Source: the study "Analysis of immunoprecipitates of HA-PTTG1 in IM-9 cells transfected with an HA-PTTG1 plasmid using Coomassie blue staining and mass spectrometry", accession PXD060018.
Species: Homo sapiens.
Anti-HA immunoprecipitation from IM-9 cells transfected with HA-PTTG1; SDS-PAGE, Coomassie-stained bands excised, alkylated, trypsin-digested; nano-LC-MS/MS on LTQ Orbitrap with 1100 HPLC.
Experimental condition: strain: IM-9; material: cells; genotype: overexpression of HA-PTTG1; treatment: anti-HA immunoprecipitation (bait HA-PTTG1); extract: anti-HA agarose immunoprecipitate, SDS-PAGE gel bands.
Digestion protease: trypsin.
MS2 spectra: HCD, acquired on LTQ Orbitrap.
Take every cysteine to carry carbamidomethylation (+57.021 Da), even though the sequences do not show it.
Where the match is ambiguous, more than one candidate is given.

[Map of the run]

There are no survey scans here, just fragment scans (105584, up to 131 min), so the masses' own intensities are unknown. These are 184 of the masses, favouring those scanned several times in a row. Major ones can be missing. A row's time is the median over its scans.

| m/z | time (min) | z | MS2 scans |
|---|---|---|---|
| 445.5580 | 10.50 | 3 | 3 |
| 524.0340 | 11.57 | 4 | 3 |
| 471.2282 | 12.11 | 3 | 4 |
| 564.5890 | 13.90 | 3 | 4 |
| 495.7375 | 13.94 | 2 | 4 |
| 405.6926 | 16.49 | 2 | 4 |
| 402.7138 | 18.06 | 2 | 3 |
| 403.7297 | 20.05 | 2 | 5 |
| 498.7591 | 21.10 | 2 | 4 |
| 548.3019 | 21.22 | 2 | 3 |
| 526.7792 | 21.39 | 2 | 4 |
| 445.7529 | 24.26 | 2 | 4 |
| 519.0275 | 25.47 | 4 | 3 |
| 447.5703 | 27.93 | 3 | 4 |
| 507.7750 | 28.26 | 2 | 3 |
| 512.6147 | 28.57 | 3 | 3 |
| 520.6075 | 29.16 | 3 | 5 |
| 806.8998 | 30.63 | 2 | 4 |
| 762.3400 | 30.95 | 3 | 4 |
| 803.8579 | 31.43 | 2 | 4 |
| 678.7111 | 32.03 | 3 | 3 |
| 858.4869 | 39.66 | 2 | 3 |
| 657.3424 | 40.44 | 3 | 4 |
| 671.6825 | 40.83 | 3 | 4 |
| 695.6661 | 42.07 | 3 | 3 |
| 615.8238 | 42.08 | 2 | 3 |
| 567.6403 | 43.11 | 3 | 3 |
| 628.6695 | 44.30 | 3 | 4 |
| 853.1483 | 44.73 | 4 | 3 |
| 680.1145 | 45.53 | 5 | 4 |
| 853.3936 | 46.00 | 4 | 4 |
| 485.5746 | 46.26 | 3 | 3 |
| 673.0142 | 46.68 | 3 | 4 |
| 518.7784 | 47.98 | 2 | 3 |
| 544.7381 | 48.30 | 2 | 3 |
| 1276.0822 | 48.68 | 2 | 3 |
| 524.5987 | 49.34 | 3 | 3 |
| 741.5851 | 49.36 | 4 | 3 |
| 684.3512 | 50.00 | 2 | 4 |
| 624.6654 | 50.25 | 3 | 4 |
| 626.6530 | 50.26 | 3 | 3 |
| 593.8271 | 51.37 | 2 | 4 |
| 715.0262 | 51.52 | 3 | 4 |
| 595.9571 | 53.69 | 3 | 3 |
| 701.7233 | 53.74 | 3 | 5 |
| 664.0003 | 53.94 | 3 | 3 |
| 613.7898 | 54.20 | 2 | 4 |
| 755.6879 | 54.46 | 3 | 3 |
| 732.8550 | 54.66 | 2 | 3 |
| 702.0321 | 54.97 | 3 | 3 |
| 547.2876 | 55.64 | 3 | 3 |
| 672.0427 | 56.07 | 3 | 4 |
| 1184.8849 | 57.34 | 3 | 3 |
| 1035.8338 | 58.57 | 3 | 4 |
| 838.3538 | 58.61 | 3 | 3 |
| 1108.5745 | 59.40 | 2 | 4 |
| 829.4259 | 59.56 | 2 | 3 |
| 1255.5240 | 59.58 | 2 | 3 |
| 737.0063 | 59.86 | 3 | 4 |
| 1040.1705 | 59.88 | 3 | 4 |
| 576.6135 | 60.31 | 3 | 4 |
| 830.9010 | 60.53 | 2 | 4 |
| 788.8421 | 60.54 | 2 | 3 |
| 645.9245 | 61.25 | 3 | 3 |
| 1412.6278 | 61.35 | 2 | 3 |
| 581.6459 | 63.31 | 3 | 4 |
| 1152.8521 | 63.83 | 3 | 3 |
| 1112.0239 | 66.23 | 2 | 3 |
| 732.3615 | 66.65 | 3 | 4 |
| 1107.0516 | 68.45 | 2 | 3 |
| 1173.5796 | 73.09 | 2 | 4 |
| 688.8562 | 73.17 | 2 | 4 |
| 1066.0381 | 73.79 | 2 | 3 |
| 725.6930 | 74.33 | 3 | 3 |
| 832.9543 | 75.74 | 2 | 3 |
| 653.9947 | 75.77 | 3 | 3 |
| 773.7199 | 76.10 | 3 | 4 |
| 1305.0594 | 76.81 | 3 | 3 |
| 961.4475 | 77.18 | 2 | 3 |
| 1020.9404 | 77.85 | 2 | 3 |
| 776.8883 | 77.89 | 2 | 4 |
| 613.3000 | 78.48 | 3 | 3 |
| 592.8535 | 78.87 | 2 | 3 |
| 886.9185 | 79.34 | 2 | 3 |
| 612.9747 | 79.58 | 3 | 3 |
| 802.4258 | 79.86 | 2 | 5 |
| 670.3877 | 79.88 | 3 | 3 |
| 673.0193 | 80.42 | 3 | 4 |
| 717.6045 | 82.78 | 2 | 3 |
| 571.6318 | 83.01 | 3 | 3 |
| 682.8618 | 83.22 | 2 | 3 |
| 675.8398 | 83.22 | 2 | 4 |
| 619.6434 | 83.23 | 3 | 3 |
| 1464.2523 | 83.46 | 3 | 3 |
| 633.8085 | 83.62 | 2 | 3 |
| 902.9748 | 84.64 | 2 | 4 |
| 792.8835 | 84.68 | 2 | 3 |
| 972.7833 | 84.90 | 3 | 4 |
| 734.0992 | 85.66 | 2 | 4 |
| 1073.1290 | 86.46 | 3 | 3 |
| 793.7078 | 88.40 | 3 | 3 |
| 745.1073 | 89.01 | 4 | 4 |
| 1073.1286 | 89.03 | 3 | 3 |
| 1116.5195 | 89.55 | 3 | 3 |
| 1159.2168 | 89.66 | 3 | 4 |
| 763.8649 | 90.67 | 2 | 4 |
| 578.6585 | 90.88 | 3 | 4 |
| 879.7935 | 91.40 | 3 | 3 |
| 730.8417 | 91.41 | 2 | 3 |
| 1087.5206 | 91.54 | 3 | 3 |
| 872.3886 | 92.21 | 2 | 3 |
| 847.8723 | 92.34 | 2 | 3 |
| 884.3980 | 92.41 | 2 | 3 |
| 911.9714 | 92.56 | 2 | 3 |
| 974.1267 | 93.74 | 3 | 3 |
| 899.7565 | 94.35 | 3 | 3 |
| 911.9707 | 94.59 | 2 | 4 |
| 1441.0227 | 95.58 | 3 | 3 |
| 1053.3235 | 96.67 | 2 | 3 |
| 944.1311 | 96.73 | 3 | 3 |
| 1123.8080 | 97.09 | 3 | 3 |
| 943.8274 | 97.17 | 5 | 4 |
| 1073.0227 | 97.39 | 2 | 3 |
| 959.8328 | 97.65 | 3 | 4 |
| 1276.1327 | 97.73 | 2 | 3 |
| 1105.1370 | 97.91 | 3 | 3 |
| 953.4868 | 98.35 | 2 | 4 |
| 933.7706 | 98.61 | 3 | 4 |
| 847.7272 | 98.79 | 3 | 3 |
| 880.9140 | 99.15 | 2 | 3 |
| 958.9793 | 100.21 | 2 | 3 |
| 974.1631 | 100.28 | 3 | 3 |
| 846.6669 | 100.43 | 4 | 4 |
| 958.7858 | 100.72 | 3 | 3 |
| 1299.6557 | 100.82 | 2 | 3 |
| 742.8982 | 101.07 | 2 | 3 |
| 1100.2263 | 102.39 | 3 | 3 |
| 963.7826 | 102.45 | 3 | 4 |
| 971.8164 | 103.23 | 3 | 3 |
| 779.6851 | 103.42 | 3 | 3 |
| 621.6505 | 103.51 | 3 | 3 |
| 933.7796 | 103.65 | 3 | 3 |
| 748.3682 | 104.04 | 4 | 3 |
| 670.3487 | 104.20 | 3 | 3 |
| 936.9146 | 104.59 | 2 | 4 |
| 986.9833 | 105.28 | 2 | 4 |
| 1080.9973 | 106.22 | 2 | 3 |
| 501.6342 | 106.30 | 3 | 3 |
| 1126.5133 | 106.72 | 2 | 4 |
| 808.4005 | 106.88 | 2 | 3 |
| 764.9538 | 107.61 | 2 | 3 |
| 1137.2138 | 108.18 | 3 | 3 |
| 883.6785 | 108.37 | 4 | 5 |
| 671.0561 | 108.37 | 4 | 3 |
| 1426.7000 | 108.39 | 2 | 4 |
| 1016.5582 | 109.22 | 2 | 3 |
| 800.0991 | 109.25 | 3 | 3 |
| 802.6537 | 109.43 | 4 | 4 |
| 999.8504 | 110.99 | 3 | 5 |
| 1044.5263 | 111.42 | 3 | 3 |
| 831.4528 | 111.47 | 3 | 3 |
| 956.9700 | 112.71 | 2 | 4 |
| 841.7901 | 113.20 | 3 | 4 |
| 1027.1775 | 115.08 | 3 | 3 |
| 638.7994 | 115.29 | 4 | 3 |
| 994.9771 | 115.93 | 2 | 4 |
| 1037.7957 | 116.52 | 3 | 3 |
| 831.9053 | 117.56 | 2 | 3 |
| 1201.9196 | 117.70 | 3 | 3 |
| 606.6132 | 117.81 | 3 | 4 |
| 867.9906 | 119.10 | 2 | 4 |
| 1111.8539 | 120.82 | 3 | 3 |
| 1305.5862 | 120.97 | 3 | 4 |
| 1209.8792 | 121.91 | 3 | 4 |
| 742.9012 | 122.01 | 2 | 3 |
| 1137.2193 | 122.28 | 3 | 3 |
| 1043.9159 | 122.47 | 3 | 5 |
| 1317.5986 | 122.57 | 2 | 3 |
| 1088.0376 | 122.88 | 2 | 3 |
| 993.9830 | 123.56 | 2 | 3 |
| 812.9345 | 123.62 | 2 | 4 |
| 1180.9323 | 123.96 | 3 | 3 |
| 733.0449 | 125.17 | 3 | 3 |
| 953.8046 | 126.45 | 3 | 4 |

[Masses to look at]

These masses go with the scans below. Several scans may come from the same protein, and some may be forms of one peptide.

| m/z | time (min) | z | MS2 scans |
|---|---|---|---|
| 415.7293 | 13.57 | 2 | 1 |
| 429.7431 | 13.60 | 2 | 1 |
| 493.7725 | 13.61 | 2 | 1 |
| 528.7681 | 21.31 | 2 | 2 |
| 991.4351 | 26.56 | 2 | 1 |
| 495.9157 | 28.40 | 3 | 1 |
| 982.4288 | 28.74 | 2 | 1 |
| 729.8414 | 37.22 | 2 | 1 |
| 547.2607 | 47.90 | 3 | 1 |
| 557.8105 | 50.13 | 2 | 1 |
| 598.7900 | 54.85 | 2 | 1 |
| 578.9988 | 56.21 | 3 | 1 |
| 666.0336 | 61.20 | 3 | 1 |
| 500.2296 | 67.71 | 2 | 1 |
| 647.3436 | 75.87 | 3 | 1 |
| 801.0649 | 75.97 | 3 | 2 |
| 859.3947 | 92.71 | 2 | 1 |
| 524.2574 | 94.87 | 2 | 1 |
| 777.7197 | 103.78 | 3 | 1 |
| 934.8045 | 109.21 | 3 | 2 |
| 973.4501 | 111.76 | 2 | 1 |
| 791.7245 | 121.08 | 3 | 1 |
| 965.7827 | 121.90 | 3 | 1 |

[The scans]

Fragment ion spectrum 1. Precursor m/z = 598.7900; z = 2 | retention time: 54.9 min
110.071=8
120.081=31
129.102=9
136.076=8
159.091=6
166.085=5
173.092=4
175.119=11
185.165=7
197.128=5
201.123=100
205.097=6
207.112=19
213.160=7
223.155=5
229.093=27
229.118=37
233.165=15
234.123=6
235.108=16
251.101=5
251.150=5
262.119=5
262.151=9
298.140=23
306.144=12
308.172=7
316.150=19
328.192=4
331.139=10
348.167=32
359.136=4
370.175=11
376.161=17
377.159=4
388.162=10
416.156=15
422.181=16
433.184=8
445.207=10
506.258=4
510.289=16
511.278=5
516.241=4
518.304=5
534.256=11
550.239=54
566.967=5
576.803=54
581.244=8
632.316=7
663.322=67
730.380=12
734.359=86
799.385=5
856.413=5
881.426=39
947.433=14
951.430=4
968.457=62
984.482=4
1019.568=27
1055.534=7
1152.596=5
Proposed sequence: DLSFAIQCSR
Confidence in the match: very high, 99%
Other contenders: -
Explained peaks: [(120.081, "imm F"), (175.119, "y(1)"), (201.123, "a(2)"), (207.112, "SF-CO internal"), (229.118, "b(2)"), (235.108, "SF internal"), (262.151, "y(2)"), (298.140, "b(3)-H2O"), (306.144, "SFA internal"), (316.150, "b(3)"), (422.181, "y(3)"), (445.207, "b(4)-H2O"), (506.258, "a(5)"), (516.241, "b(5)-H2O"), (534.256, "b(5)"), (550.239, "y(4)"), (663.322, "y(5)"), (734.359, "y(6)"), (881.426, "y(7)"), (951.430, "y(8)-NH3"), (968.457, "y(8)")]

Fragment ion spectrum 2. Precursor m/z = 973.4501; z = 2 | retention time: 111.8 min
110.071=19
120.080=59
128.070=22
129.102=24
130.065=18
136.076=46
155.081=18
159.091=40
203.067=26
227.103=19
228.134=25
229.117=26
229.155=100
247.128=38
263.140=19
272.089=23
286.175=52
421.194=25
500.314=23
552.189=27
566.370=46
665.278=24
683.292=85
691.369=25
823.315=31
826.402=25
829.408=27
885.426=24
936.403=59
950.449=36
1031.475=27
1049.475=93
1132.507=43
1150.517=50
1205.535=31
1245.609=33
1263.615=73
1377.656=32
Proposed sequence: YKDEDGDLITIFDSSDL
Confidence in the match: high, 90%
Other contenders: -
Explained peaks: [(120.080, "imm F"), (136.076, "imm Y"), (203.067, "DS internal"), (229.117, "y(2)-H2O"), (247.128, "y(2)"), (421.194, "y(4)"), (665.278, "y(6)-H2O"), (683.292, "y(6)"), (823.315, "b(7)"), (936.403, "b(8)"), (1031.475, "b(9)-H2O"), (1049.475, "b(9)"), (1132.507, "b(10)-H2O"), (1150.517, "b(10)"), (1245.609, "b(11)-H2O"), (1263.615, "b(11)")]

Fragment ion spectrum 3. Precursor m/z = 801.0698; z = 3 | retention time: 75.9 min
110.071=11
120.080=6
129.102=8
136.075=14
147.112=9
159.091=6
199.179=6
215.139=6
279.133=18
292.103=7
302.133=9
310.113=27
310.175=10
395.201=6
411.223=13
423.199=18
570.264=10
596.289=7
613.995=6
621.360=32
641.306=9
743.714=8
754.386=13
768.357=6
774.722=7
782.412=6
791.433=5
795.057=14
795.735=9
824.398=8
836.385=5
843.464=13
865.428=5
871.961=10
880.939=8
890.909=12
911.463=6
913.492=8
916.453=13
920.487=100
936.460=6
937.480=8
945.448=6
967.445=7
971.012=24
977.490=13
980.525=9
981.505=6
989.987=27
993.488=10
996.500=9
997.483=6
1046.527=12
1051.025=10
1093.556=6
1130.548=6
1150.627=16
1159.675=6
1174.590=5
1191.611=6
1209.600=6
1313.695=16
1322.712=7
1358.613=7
Proposed sequence: GDHLFALLSSETHQEDPITYK
Confidence in the match: high, 90%
Other contenders: -
Explained peaks: [(110.071, "imm H"), (120.080, "imm F"), (129.102, "y(1)-H2O"), (136.075, "imm Y"), (147.112, "y(1)"), (215.139, "IT internal"), (292.103, "b(3)-H2O"), (310.113, "b(3)"), (310.175, "y(2)"), (395.201, "a(4)"), (411.223, "y(3)"), (423.199, "b(4)"), (570.264, "b(5)"), (621.360, "y(5)"), (641.306, "b(6)"), (743.714, "y(19)+++"), (754.386, "b(7)"), (795.057, "p-H2O+++"), (824.398, "y(14)++"), (865.428, "y(7)"), (880.939, "y(15)++"), (890.909, "b(16)++"), (916.453, "y(16)++"), (989.987, "y(17)++"), (993.488, "y(8)"), (1046.527, "y(18)++"), (1130.548, "y(9)")]

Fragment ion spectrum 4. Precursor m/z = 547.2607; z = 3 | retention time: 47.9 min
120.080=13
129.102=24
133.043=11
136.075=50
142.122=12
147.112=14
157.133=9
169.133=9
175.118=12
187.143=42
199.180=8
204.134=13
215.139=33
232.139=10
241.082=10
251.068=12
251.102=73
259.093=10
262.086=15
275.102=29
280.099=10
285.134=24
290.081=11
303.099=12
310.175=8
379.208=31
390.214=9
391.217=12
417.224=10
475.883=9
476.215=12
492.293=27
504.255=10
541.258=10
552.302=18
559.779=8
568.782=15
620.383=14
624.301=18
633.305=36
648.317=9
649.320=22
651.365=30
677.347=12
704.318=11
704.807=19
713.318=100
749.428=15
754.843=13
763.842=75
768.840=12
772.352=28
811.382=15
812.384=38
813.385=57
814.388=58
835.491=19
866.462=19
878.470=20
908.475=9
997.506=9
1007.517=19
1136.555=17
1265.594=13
Proposed sequence: LTCEEEEEKIFGR
Confidence in the match: very high, 99%
Other contenders: -
Explained peaks: [(120.080, "imm F"), (133.043, "imm C(cam)"), (175.118, "y(1)"), (187.143, "a(2)"), (215.139, "b(2)"), (232.139, "y(2)"), (241.082, "EE-H2O internal"), (259.093, "EE internal"), (262.086, "TC internal"), (290.081, "CE internal"), (379.208, "y(3)"), (475.883, "y(11)+++"), (476.215, "y(11)+++ iso1"), (492.293, "y(4)"), (504.255, "y(8)++"), (541.258, "p-H2O+++"), (559.779, "y(9)-H2O++"), (568.782, "y(9)++"), (620.383, "y(5)"), (624.301, "y(10)-H2O++"), (633.305, "y(10)++"), (704.318, "y(11)-H2O++"), (713.318, "y(11)++"), (749.428, "y(6)"), (754.843, "y(12)-H2O++"), (763.842, "y(12)++"), (878.470, "y(7)"), (1007.517, "y(8)"), (1136.555, "y(9)"), (1265.594, "y(10)")]

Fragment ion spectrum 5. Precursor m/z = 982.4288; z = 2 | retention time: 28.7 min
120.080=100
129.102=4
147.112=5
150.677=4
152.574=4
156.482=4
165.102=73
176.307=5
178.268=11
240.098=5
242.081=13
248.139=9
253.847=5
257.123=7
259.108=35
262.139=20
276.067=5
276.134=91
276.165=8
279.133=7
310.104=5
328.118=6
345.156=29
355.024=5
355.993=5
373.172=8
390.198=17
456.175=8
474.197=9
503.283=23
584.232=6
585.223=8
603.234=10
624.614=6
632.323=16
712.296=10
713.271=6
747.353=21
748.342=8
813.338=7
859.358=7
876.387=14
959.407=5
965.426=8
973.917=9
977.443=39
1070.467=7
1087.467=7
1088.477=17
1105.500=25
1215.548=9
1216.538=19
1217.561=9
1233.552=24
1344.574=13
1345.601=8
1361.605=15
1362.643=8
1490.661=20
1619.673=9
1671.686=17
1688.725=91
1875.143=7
Proposed sequence: FQSE[-18.0106]EQQQTEDELQDK
Confidence in the match: low, 45%
Other contenders: FQS[-18.0106]EEQQQTEDELQDK - low, 40%
Explained peaks (first sequence): [(120.080, "imm F"), (129.102, "y(1)-H2O"), (147.112, "y(1)"), (248.139, "a(2)"), (257.123, "QQ internal"), (259.108, "b(2)-NH3"), (262.139, "y(2)"), (276.134, "b(2)"), (345.156, "b(3)-H2O"), (373.172, "y(3)-NH3"), (390.198, "y(3)"), (456.175, "QSE[-18.0106]E internal"), (474.197, "b(4)"), (503.283, "y(4)"), (585.223, "b(5)-H2O"), (603.234, "b(5)"), (632.323, "y(5)"), (747.353, "y(6)"), (859.358, "b(7)"), (876.387, "y(7)"), (973.917, "p-NH3++"), (977.443, "y(8)"), (1105.500, "y(9)"), (1215.548, "y(10)-H2O"), (1216.538, "y(10)-NH3"), (1233.552, "y(10)"), (1344.574, "y(11)-NH3"), (1361.605, "y(11)"), (1490.661, "y(12)"), (1671.686, "y(14)-NH3"), (1688.725, "y(14)")]

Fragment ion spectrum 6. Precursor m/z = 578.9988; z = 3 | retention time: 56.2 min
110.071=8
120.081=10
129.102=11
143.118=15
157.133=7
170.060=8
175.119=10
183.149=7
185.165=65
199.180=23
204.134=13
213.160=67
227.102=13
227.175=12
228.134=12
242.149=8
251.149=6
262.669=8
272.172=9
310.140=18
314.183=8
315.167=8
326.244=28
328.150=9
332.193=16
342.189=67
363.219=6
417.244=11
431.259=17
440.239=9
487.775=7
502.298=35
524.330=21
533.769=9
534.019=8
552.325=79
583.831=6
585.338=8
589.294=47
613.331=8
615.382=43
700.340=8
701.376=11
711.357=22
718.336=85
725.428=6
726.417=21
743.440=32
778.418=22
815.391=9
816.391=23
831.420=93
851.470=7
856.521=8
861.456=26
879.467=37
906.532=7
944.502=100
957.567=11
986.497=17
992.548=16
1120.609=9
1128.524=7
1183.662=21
Proposed sequence: RGQPLPETLQLAVQGK
Confidence in the match: very high, 99%
Other contenders: -
Explained peaks: [(129.102, "y(1)-H2O"), (204.134, "y(2)"), (310.140, "PET-H2O internal"), (314.183, "y(3)-H2O"), (315.167, "y(3)-NH3"), (328.150, "PET internal"), (332.193, "y(3)"), (342.189, "b(3)"), (431.259, "y(4)"), (440.239, "b(8)++"), (487.775, "b(9)-H2O++"), (502.298, "y(5)"), (524.330, "a(5)"), (552.325, "b(5)"), (615.382, "y(6)"), (726.417, "y(7)-NH3"), (743.440, "y(7)"), (778.418, "b(7)"), (851.470, "a(8)"), (856.521, "y(8)"), (861.456, "b(8)-H2O"), (879.467, "b(8)"), (957.567, "y(9)"), (992.548, "b(9)"), (1120.609, "b(10)"), (1183.662, "y(11)")]

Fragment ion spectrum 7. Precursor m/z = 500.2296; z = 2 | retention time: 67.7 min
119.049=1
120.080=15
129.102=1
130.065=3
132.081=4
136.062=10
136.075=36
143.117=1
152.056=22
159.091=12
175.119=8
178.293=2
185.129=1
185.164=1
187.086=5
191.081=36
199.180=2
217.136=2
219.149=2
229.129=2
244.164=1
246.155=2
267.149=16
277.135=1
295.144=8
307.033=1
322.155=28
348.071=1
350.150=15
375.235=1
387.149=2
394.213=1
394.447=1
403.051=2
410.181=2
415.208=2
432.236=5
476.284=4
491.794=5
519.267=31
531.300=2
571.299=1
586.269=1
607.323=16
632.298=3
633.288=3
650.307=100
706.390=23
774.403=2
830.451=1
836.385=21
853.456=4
Proposed sequence: YWMSWAR
Confidence in the match: very high, 99%
Other contenders: -
Explained peaks: [(136.075, "imm Y"), (159.091, "imm W"), (175.119, "y(1)"), (229.129, "y(2)-NH3"), (246.155, "y(2)"), (322.155, "a(2)"), (350.150, "b(2)"), (410.181, "y(6)-NH3++"), (415.208, "y(3)-NH3"), (432.236, "y(3)"), (519.267, "y(4)"), (632.298, "y(5)-H2O"), (650.307, "y(5)"), (836.385, "y(6)")]
Probably mixed in: FFVMTSLR (2+, m/z 500.77): b(2) 295.144, y(3) 375.235, b(3) 394.213, y(4) 476.284, y(5) 607.323, y(6) 706.390, y(7) 853.456

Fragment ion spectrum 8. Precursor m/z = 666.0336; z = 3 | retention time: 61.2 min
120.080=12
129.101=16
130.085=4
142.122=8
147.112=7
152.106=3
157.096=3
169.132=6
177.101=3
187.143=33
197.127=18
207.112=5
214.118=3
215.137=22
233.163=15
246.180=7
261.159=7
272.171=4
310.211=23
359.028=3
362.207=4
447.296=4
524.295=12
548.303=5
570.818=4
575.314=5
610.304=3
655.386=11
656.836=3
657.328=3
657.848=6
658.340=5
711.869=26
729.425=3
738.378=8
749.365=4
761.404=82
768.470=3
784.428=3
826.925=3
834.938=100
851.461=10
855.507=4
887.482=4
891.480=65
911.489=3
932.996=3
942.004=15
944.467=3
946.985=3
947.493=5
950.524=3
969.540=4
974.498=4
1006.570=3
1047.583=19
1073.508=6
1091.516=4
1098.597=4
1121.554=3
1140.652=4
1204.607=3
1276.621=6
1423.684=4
Proposed sequence: LTLFVN[-17.0265]GQPRPLESSQVK
Confidence in the match: low, 50%
Other contenders: LTLFVNGQ[-17.0265]PRPLESSQVK - very low, 20%; something unlisted - very low, 30%
Explained peaks (first sequence): [(120.080, "imm F"), (129.101, "y(1)-H2O"), (130.085, "y(1)-NH3"), (147.112, "y(1)"), (187.143, "a(2)"), (197.127, "b(2)-H2O"), (215.137, "b(2)"), (233.163, "LF-CO internal"), (246.180, "y(2)"), (261.159, "LF internal"), (310.211, "b(3)-H2O"), (362.207, "TLF internal"), (548.303, "y(5)"), (570.818, "y(10)++"), (711.869, "y(13)++"), (761.404, "y(14)++"), (834.938, "y(15)++"), (887.482, "y(8)"), (891.480, "y(16)++"), (932.996, "y(17)-H2O++"), (942.004, "y(17)++")]

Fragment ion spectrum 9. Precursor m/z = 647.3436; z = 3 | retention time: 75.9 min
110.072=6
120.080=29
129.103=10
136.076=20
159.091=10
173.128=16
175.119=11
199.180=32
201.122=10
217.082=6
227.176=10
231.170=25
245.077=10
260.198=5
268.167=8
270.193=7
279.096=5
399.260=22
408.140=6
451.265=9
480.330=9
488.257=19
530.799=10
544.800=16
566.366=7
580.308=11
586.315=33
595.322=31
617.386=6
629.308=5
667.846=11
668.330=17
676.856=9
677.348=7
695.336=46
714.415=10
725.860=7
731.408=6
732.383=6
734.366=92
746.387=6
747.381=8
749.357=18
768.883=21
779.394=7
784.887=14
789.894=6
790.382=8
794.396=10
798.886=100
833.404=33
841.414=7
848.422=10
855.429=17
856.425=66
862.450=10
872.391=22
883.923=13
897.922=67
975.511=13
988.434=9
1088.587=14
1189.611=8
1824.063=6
Proposed sequence: RIPIHNEDITYDELVL
Confidence in the match: very high, 99%
Other contenders: -
Explained peaks: [(110.072, "imm H"), (136.076, "imm Y"), (175.119, "b(3)-H2O++"), (217.082, "ED-CO internal"), (231.170, "y(2)"), (245.077, "ED internal"), (270.193, "b(2)"), (279.096, "YD internal"), (408.140, "YDE internal"), (480.330, "b(4)"), (488.257, "b(8)++"), (544.800, "b(9)++"), (586.315, "b(10)-H2O++"), (595.322, "b(10)++"), (617.386, "b(5)"), (667.846, "b(11)-H2O++"), (668.330, "b(11)-NH3++"), (676.856, "b(11)++"), (714.415, "b(6)-NH3"), (725.860, "b(12)-NH3++"), (734.366, "b(12)++"), (789.894, "b(13)-H2O++"), (790.382, "b(13)-NH3++"), (798.886, "b(13)++"), (855.429, "b(14)++"), (975.511, "b(8)"), (1088.587, "b(9)")]

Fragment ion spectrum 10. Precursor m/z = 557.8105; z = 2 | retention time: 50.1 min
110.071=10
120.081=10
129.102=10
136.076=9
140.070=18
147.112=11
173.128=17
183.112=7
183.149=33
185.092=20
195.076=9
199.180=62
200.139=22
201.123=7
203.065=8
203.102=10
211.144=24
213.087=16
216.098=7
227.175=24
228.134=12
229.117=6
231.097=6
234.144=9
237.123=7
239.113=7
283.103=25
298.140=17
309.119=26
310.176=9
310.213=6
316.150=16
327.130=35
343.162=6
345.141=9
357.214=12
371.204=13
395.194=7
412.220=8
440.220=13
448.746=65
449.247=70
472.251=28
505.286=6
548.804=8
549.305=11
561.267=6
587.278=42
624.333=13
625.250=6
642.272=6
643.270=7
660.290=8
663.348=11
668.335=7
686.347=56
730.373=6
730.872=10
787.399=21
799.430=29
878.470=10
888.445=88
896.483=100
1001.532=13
Proposed sequence: LLTYNSLYK
Confidence in the match: very high, 99%
Other contenders: -
Explained peaks: [(129.102, "y(1)-H2O"), (136.076, "imm Y"), (147.112, "y(1)"), (199.180, "a(2)"), (227.175, "b(2)"), (310.176, "y(2)"), (310.213, "b(3)-H2O"), (548.804, "p-H2O++"), (549.305, "p-H2O++ iso1"), (624.333, "y(5)"), (787.399, "y(6)"), (888.445, "y(7)"), (1001.532, "y(8)")]
Probably mixed in: ETNLDSLPLVDTHSK (3+, m/z 556.95): b(2) 231.097, y(2) 234.144, b(3) 345.141, y(3) 371.204, y(4) 472.251, y(5) 587.278, y(6) 686.347, y(7) 799.430, y(8) 896.483

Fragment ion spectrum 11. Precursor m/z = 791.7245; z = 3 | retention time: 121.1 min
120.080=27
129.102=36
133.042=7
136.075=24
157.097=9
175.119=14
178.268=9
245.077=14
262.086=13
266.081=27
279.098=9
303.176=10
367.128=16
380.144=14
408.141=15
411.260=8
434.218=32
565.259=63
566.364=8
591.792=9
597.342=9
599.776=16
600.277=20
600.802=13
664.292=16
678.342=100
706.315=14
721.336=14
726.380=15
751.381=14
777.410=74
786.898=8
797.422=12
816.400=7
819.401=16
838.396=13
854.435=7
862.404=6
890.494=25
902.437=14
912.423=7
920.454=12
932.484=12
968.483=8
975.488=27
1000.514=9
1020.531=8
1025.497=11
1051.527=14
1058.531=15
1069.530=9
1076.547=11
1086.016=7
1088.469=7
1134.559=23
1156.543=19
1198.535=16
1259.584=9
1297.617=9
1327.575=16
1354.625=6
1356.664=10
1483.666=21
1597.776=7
Proposed sequence: [+43.0058]-IPIHNEDITYDELVLMMQR
Confidence in the match: moderate, 70%
Other contenders: something unlisted - very low, 30%
Explained peaks: [(129.102, "a(1)"), (136.075, "imm Y"), (157.097, "b(1)"), (175.119, "y(1)"), (245.077, "ED internal"), (279.098, "YD internal"), (303.176, "y(2)"), (380.144, "TYD internal"), (408.141, "YDE internal"), (434.218, "y(3)"), (565.259, "y(4)"), (678.342, "y(5)"), (706.315, "PIHNED internal"), (777.410, "y(6)"), (862.404, "b(7)"), (890.494, "y(7)"), (975.488, "b(8)"), (1058.531, "b(9)-H2O"), (1134.559, "y(9)"), (1297.617, "y(10)"), (1354.625, "b(11)"), (1483.666, "b(12)")]

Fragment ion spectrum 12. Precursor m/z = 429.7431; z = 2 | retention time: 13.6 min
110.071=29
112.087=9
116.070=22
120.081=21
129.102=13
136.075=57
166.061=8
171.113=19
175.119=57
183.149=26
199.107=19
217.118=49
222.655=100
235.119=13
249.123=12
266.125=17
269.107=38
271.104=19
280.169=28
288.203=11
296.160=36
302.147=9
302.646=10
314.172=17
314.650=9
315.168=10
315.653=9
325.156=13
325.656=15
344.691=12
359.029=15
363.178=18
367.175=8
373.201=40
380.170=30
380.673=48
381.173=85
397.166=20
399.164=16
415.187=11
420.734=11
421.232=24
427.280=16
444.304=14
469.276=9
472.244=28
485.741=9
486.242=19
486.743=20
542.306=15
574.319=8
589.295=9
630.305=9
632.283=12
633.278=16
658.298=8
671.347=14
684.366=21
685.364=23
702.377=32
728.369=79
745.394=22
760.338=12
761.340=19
Proposed sequence: LGEDIRR
Confidence in the match: very high, 98%
Other contenders: -
Explained peaks: [(112.087, "imm R-NH3"), (171.113, "b(2)"), (175.119, "y(1)"), (280.169, "y(4)++"), (344.691, "y(5)++"), (373.201, "y(6)++"), (420.734, "p-H2O++"), (421.232, "p-NH3++"), (427.280, "y(3)-NH3"), (444.304, "y(3)"), (542.306, "y(4)-NH3"), (671.347, "y(5)-NH3"), (684.366, "b(6)"), (728.369, "y(6)-NH3"), (745.394, "y(6)")]

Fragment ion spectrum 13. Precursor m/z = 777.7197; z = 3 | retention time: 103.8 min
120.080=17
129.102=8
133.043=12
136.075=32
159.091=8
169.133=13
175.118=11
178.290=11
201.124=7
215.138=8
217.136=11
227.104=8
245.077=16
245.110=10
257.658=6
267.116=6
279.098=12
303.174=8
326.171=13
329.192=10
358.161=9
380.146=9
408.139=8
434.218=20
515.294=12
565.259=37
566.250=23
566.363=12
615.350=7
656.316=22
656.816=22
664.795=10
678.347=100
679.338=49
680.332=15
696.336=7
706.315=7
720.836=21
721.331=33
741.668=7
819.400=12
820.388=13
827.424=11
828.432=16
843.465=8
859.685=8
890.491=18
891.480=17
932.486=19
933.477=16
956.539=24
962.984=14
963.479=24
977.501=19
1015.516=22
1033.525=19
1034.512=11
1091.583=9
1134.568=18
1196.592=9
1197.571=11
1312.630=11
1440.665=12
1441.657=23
Proposed sequence: IPIHNEDITYDELVLMMQR selected as M+1
Confidence in the match: high, 85%
Other contenders: something unlisted - very low, 15%
Explained peaks: [(136.075, "imm Y"), (175.118, "y(1)"), (303.174, "y(2)"), (358.161, "EDI internal"), (380.146, "TYD internal"), (408.139, "YDE internal"), (434.218, "y(3)"), (565.259, "y(4)"), (656.316, "b(11)++"), (656.816, "b(11)++ iso1"), (678.347, "y(5)"), (706.315, "PIHNED internal"), (720.836, "b(12)++"), (819.400, "b(7)"), (890.491, "y(7)"), (932.486, "b(8)"), (1015.516, "b(9)-H2O"), (1033.525, "b(9)"), (1134.568, "y(9)"), (1196.592, "b(10)"), (1440.665, "b(12)"), (1441.657, "b(12) iso1")]

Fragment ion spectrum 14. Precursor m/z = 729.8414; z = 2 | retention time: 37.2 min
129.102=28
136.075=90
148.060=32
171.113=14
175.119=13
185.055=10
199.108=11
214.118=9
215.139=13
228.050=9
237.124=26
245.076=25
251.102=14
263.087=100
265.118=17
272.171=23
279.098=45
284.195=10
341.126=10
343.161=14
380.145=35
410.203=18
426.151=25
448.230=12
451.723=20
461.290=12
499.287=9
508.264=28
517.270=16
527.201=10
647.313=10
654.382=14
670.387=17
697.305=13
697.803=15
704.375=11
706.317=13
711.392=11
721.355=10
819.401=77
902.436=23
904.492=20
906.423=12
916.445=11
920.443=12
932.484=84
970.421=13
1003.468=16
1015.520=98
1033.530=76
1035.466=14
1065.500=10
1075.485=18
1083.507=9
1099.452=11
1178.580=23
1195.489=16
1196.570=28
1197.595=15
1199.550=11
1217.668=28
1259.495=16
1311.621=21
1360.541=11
Proposed sequence: IPIHNEDITYDE
Confidence in the match: very high, 99%
Other contenders: -
Explained peaks: [(136.075, "imm Y"), (148.060, "y(1)"), (215.139, "IT internal"), (237.124, "TY-CO internal"), (245.076, "y(2)-H2O"), (251.102, "YD-CO internal"), (263.087, "y(2)"), (265.118, "TY internal"), (279.098, "YD internal"), (380.145, "TYD internal"), (410.203, "b(7)++"), (426.151, "y(3)"), (461.290, "b(4)"), (508.264, "b(9)-H2O++"), (517.270, "b(9)++"), (527.201, "y(4)"), (647.313, "b(11)-H2O++"), (704.375, "b(6)"), (706.317, "PIHNED internal"), (819.401, "b(7)"), (904.492, "a(8)"), (932.484, "b(8)"), (1015.520, "b(9)-H2O"), (1033.530, "b(9)"), (1178.580, "b(10)-H2O"), (1311.621, "b(11)")]

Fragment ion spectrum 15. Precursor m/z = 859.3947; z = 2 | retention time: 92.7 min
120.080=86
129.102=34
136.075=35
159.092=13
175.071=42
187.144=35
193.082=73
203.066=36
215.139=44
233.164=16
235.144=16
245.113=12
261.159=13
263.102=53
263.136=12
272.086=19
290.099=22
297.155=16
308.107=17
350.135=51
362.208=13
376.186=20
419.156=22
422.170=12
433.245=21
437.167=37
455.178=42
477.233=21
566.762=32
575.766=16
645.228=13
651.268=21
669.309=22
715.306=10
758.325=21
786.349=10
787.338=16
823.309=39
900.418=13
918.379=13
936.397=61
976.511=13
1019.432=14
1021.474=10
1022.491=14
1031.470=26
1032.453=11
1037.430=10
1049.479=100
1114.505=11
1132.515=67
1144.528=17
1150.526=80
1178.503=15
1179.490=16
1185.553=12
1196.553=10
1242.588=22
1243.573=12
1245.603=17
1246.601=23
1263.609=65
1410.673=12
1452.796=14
Relative to scan 2, the neutral mass is about 228.11 Da lighter. Recurring here: that scan's b(7), b(8), b(9), b(10) and b(11). Moved by the same mass: scan 2's y(4) to 193.082 (y(2) here), y(6) to 455.178 (y(4) here).
Proposed sequence: YKDEDGDLITIFDSS
Confidence in the match: very high, 99%
Other contenders: -
Explained peaks: [(120.080, "imm F"), (136.075, "imm Y"), (175.071, "y(2)-H2O"), (187.144, "IT-CO internal"), (193.082, "y(2)"), (203.066, "DS internal"), (215.139, "IT internal"), (233.164, "IF-CO internal"), (261.159, "IF internal"), (263.102, "FD internal"), (290.099, "y(3)-H2O"), (308.107, "y(3)"), (350.135, "FDS internal"), (362.208, "TIF internal"), (376.186, "IFD internal"), (437.167, "y(4)-H2O"), (455.178, "y(4)"), (477.233, "TIFD internal"), (566.762, "b(10)-H2O++"), (575.766, "b(10)++"), (651.268, "b(5)"), (669.309, "y(6)"), (823.309, "b(7)"), (918.379, "b(8)-H2O"), (936.397, "b(8)"), (1031.470, "b(9)-H2O"), (1032.453, "b(9)-NH3"), (1049.479, "b(9)"), (1132.515, "b(10)-H2O"), (1150.526, "b(10)"), (1245.603, "b(11)-H2O"), (1246.601, "b(11)-H2O iso1"), (1263.609, "b(11)"), (1410.673, "b(12)")]

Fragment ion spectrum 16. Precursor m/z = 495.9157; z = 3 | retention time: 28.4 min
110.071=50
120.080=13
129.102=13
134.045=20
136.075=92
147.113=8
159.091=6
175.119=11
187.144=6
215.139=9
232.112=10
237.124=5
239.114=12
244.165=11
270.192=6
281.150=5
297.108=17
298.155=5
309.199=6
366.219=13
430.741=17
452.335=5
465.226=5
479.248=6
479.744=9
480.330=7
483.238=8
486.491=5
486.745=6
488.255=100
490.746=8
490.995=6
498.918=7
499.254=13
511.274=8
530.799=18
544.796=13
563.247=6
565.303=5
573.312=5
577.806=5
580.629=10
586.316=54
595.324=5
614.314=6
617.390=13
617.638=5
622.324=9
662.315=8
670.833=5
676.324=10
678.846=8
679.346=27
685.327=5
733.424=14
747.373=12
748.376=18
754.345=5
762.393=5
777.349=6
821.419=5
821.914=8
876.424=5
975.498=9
Compared with scan 9, this peptide measures about 454.28 Da lighter. The peaks in common include that scan's b(2), b(4), b(5), b(8), b(8)++, b(9)++ and b(10)++.
Proposed sequence: RIPIHNEDITYD
Confidence in the match: very high, 99%
Other contenders: -
Explained peaks: [(110.071, "imm H"), (134.045, "y(1)"), (136.075, "imm Y"), (175.119, "b(3)-H2O++"), (187.144, "IT-CO internal"), (215.139, "IT internal"), (270.192, "b(2)"), (297.108, "y(2)"), (309.199, "b(5)++"), (366.219, "b(6)++"), (430.741, "b(7)++"), (452.335, "a(4)"), (479.248, "b(8)-H2O++"), (479.744, "b(8)-NH3++"), (480.330, "b(4)"), (488.255, "b(8)++"), (544.796, "b(9)++"), (586.316, "b(10)-H2O++"), (595.324, "b(10)++"), (617.390, "b(5)"), (975.498, "b(8)")]

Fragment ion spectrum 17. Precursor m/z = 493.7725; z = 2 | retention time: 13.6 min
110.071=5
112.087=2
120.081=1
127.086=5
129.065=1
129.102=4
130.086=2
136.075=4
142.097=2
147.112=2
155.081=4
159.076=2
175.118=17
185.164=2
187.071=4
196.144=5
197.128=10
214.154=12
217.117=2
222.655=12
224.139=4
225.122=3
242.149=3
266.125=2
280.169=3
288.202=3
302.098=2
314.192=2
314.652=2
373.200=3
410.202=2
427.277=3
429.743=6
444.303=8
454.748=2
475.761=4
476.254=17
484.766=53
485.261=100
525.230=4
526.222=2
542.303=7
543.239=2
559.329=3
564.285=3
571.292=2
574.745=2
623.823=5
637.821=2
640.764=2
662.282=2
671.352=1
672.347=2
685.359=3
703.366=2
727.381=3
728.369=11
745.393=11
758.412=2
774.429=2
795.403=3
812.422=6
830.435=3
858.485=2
Compared with scan 12, the neutral mass is about 128.06 Da heavier. Shared peaks include scan 12's y(1), y(3), y(4)++, y(6) and y(6)++. Moved by the same mass: that scan's b(6) to 812.422 (b(7) here).
Proposed sequence: QLGEDIRR
Confidence in the match: very high, 98%
Other contenders: -
Explained peaks: [(112.087, "imm R-NH3"), (159.076, "GE-CO internal"), (175.118, "y(1)"), (187.071, "GE internal"), (214.154, "a(2)"), (224.139, "b(2)-H2O"), (225.122, "b(2)-NH3"), (242.149, "b(2)"), (280.169, "y(4)++"), (302.098, "GED internal"), (314.192, "y(2)-NH3"), (373.200, "y(6)++"), (410.202, "b(4)-H2O"), (427.277, "y(3)-NH3"), (429.743, "y(7)++"), (444.303, "y(3)"), (484.766, "p-H2O++"), (485.261, "p-NH3++"), (525.230, "b(5)-H2O"), (542.303, "y(4)-NH3"), (543.239, "b(5)"), (559.329, "y(4)"), (727.381, "y(6)-H2O"), (728.369, "y(6)-NH3"), (745.393, "y(6)"), (795.403, "b(7)-NH3"), (812.422, "b(7)")]

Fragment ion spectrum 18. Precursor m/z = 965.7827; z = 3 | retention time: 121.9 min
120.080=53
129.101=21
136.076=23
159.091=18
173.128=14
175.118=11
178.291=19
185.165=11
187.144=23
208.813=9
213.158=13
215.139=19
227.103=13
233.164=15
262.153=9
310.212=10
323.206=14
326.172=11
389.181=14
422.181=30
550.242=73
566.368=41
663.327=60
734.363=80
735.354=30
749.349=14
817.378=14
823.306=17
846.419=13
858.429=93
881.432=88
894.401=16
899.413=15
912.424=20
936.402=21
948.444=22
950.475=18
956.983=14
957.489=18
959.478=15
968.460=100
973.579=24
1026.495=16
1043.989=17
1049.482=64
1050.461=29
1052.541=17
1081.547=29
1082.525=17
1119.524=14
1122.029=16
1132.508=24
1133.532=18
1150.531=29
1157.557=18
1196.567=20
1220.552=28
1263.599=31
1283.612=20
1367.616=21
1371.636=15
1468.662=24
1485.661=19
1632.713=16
Compared with scan 2, the neutral mass is about 949.44 Da heavier. Shared peaks include that scan's b(7), b(8), b(9), b(10) and b(11). Moved by the same mass: scan 2's y(2) to 1196.567 (y(10) here), y(6) to 1632.713 (y(14) here).
Proposed sequence: YKDEDGDLITIFDSSDLSFAIQCSR
Confidence in the match: very high, 99%
Other contenders: -
Explained peaks: [(120.080, "imm F"), (136.076, "imm Y"), (175.118, "y(1)"), (187.144, "IT-CO internal"), (215.139, "IT internal"), (262.153, "y(2)"), (389.181, "b(3)-H2O"), (422.181, "y(3)"), (550.242, "y(4)"), (663.327, "y(5)"), (734.363, "y(6)"), (823.306, "b(7)"), (881.432, "y(7)"), (936.402, "b(8)"), (968.460, "y(8)"), (1049.482, "b(9)"), (1081.547, "y(9)"), (1132.508, "b(10)-H2O"), (1150.531, "b(10)"), (1196.567, "y(10)"), (1263.599, "b(11)"), (1283.612, "y(11)"), (1468.662, "y(13)-NH3"), (1485.661, "y(13)"), (1632.713, "y(14)")]

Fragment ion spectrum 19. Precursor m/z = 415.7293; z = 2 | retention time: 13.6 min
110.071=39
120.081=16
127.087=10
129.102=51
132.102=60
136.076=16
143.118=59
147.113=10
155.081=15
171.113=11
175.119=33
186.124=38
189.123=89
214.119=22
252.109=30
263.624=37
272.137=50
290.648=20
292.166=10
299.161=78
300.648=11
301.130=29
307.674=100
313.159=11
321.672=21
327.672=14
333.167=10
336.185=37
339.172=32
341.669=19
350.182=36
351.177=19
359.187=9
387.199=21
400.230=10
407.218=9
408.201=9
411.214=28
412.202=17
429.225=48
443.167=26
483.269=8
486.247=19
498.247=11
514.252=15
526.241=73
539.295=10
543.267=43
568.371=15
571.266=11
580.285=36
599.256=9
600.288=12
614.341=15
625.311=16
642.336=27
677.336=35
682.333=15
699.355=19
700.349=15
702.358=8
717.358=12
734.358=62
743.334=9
Proposed sequence: KYHNVGL
Confidence in the match: very high, 98%
Other contenders: -
Explained peaks: [(110.071, "imm H"), (132.102, "y(1)"), (136.076, "imm Y"), (171.113, "y(2)-H2O"), (186.124, "NV-CO internal"), (189.123, "y(2)"), (214.119, "NV internal"), (252.109, "HN internal"), (263.624, "b(4)-NH3++"), (272.137, "b(4)++"), (292.166, "b(2)"), (301.130, "YH internal"), (313.159, "b(5)-NH3++"), (321.672, "b(5)++"), (341.669, "b(6)-NH3++"), (350.182, "b(6)++"), (351.177, "HNV internal"), (407.218, "p-NH3++"), (408.201, "HNVG internal"), (411.214, "b(3)-H2O"), (412.202, "b(3)-NH3"), (429.225, "b(3)"), (526.241, "b(4)-NH3"), (539.295, "y(5)"), (543.267, "b(4)"), (614.341, "a(5)"), (625.311, "b(5)-NH3"), (642.336, "b(5)"), (682.333, "b(6)-NH3"), (699.355, "b(6)"), (702.358, "y(6)")]

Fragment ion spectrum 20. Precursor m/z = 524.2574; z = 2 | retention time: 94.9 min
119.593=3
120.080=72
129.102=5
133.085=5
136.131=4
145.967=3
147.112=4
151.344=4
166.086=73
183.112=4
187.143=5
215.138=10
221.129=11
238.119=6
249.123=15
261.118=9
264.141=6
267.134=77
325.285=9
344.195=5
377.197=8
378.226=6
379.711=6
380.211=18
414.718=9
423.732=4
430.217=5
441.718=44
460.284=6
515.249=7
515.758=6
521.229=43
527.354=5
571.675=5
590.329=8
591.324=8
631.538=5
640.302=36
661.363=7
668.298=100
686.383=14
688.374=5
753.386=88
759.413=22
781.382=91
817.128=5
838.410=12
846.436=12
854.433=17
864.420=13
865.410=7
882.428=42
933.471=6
Proposed sequence: RGFCFITF
Confidence in the match: high, 95%
Other contenders: -
Explained peaks: [(120.080, "imm F"), (166.086, "y(1)"), (187.143, "IT-CO internal"), (215.138, "IT internal"), (249.123, "y(2)-H2O"), (261.118, "b(4)++"), (267.134, "y(2)"), (441.718, "b(7)++"), (515.249, "p-H2O++"), (521.229, "b(4)"), (640.302, "a(5)"), (668.298, "b(5)"), (753.386, "a(6)"), (781.382, "b(6)"), (854.433, "a(7)"), (864.420, "b(7)-H2O"), (865.410, "b(7)-NH3"), (882.428, "b(7)")]

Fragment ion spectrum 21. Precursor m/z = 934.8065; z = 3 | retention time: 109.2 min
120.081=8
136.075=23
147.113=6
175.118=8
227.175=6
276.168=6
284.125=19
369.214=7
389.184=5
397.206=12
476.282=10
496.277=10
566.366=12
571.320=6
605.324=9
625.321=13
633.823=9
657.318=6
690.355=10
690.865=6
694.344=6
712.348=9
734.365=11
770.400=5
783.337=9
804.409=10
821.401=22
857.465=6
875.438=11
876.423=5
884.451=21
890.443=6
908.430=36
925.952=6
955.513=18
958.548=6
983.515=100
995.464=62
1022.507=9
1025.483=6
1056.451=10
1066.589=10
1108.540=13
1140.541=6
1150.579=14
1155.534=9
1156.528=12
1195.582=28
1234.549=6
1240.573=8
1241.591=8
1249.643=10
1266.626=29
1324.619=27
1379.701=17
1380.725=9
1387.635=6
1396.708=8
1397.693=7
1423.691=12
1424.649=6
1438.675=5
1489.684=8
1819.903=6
Proposed sequence: RELEELNVPGEIVESLSSSEESITR
Confidence in the match: very high, 99%
Other contenders: -
Explained peaks: [(175.118, "y(1)"), (276.168, "y(2)"), (284.125, "PGE internal"), (397.206, "PGEI internal"), (476.282, "y(4)"), (496.277, "PGEIV internal"), (605.324, "y(5)"), (625.321, "PGEIVE internal"), (633.823, "b(11)++"), (657.318, "b(5)"), (690.355, "b(12)++"), (712.348, "y(13)++"), (734.365, "y(6)"), (770.400, "b(6)"), (804.409, "b(14)++"), (821.401, "y(7)"), (884.451, "b(7)"), (908.430, "y(8)"), (955.513, "a(8)"), (983.515, "b(8)"), (995.464, "y(9)"), (1108.540, "y(10)"), (1155.534, "b(21)-NH3++"), (1195.582, "y(11)"), (1266.626, "b(11)"), (1324.619, "y(12)"), (1379.701, "b(12)"), (1423.691, "y(13)"), (1819.903, "y(17)")]

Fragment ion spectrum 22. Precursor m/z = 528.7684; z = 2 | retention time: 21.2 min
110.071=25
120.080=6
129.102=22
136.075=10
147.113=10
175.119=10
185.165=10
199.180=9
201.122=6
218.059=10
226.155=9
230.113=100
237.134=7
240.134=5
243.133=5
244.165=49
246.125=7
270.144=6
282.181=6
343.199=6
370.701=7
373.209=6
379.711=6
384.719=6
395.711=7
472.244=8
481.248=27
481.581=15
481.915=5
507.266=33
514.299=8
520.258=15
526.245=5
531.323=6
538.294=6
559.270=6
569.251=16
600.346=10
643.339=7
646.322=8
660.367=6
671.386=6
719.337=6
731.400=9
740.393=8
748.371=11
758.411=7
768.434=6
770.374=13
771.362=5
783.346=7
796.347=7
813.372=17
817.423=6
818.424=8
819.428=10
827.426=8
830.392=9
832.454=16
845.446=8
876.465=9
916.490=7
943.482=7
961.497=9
Proposed sequence: [+43.0058]-HKEMPFPK
Confidence in the match: high, 85%
Other contenders: something unlisted - very low, 15%
Explained peaks: [(110.071, "imm H"), (120.080, "imm F"), (129.102, "y(1)-H2O"), (147.113, "y(1)"), (226.155, "y(2)-H2O"), (244.165, "y(2)"), (520.258, "p-NH3++"), (569.251, "b(4)"), (748.371, "y(6)"), (796.347, "b(6)-NH3"), (813.372, "b(6)"), (876.465, "y(7)")]

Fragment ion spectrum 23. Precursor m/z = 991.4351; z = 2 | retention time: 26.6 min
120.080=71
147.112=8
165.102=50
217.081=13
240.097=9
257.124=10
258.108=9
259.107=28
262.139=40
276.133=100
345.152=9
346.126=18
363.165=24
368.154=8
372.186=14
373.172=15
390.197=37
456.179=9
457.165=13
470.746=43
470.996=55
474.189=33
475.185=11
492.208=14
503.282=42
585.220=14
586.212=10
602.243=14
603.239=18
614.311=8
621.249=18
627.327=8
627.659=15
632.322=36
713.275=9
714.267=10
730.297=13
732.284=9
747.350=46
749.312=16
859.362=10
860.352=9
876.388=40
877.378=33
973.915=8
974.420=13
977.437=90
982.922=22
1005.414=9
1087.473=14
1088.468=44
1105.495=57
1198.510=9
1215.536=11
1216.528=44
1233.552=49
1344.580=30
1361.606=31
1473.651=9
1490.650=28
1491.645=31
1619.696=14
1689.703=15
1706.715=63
Proposed sequence: FQSEEQQQTEDELQDK
Confidence in the match: very high, 99%
Other contenders: -
Explained peaks: [(120.080, "imm F"), (147.112, "y(1)"), (217.081, "SE internal"), (240.097, "EQ-H2O internal"), (257.124, "QQ internal"), (258.108, "EQ internal"), (259.107, "b(2)-NH3"), (262.139, "y(2)"), (276.133, "b(2)"), (345.152, "b(3)-H2O"), (363.165, "b(3)"), (372.186, "y(3)-H2O"), (373.172, "y(3)-NH3"), (390.197, "y(3)"), (475.185, "b(4)-NH3"), (492.208, "b(4)"), (503.282, "y(4)"), (603.239, "b(5)-H2O"), (614.311, "y(5)-H2O"), (621.249, "b(5)"), (632.322, "y(5)"), (732.284, "b(6)-NH3"), (747.350, "y(6)"), (749.312, "b(6)"), (859.362, "b(7)-H2O"), (876.388, "y(7)"), (977.437, "y(8)"), (982.922, "p-NH3++"), (1005.414, "b(8)"), (1088.468, "b(9)-H2O"), (1105.495, "y(9)"), (1215.536, "y(10)-H2O"), (1216.528, "y(10)-NH3"), (1233.552, "y(10)"), (1344.580, "y(11)-NH3"), (1361.606, "y(11)"), (1490.650, "y(12)"), (1491.645, "y(12) iso1"), (1619.696, "y(13)"), (1689.703, "y(14)-NH3"), (1706.715, "y(14)")]

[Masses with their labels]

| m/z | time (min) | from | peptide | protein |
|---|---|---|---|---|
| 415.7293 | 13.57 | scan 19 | KYHNVGL | HNRNPD |
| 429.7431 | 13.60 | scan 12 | LGEDIRR | TFG |
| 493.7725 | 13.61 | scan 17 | QLGEDIRR | TFG |
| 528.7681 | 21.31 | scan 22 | [+43.0058]-HKEMPFPK | CSN2 of Bos taurus, a contaminant |
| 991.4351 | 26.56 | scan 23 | FQSEEQQQTEDELQDK | CSN2 of Bos taurus, a contaminant |
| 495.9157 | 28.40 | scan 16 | RIPIHNEDITYD | TFG |
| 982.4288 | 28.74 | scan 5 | FQSE[-18.0106]EQQQTEDELQDK (site uncertain) | CSN2 of Bos taurus, a contaminant |
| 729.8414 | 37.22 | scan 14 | IPIHNEDITYDE | TFG |
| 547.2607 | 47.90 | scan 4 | LTCEEEEEKIFGR | SMARCA2 |
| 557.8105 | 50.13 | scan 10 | LLTYNSLYK | MOV10 |
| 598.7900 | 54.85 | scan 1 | DLSFAIQCSR | TFG |
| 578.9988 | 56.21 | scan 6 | RGQPLPETLQLAVQGK | SMARCA2 |
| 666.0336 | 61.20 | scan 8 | LTLFVN[-17.0265]GQPRPLESSQVK (uncertain) | TFG, if the peptide is right |
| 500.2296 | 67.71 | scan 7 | YWMSWAR | - |
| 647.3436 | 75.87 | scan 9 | RIPIHNEDITYDELVL | TFG |
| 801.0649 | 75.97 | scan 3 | GDHLFALLSSETHQEDPITYK | MOV10 |
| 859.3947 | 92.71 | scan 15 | YKDEDGDLITIFDSS | TFG |
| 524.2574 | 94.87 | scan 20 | RGFCFITF | HNRNPD |
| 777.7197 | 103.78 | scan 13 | IPIHNEDITYDELVLMMQR selected as M+1 | TFG |
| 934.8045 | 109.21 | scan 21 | RELEELNVPGEIVESLSSSEESITR | CSN2 of Bos taurus, a contaminant |
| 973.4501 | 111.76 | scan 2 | YKDEDGDLITIFDSSDL | TFG |
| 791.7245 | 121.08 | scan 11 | [+43.0058]-IPIHNEDITYDELVLMMQR (uncertain) | TFG, if the peptide is right |
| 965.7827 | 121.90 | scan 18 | YKDEDGDLITIFDSSDLSFAIQCSR | TFG |

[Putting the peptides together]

- Scans 1, 2, 9, 12, 13, 14, 15, 16, 17 and 18: 10 peptides of Protein TFG (TFG, Q92734). These scans cover residues 16-42 and 58-82 of its 400 residues. Scans 8 and 11 may belong here too.
- Scans 3 and 10: 2 peptides of Helicase MOV-10 (MOV10, Q9HCE1). These scans cover residues 394-414 and 706-714 of its 1003 residues.
- Scans 4 and 6: 2 peptides of SWI/SNF-related matrix-associated actin-dependent regulator of chromatin subfamily A member 2 (SMARCA2, P51531). These scans cover residues 194-209 and 1294-1306 of its 1590 residues.
- Scans 5, 21, 22 and 23: 3 peptides of Beta-casein (CSN2, P02666, Bos taurus), a common contaminant. These scans cover residues 16-40, 48-63 and 121-128 of its 224 residues.
- Scans 19 and 20: 2 peptides of Heterogeneous nuclear ribonucleoprotein D0 (HNRNPD, Q14103). These scans cover residues 223-230 and 243-249 of its 355 residues.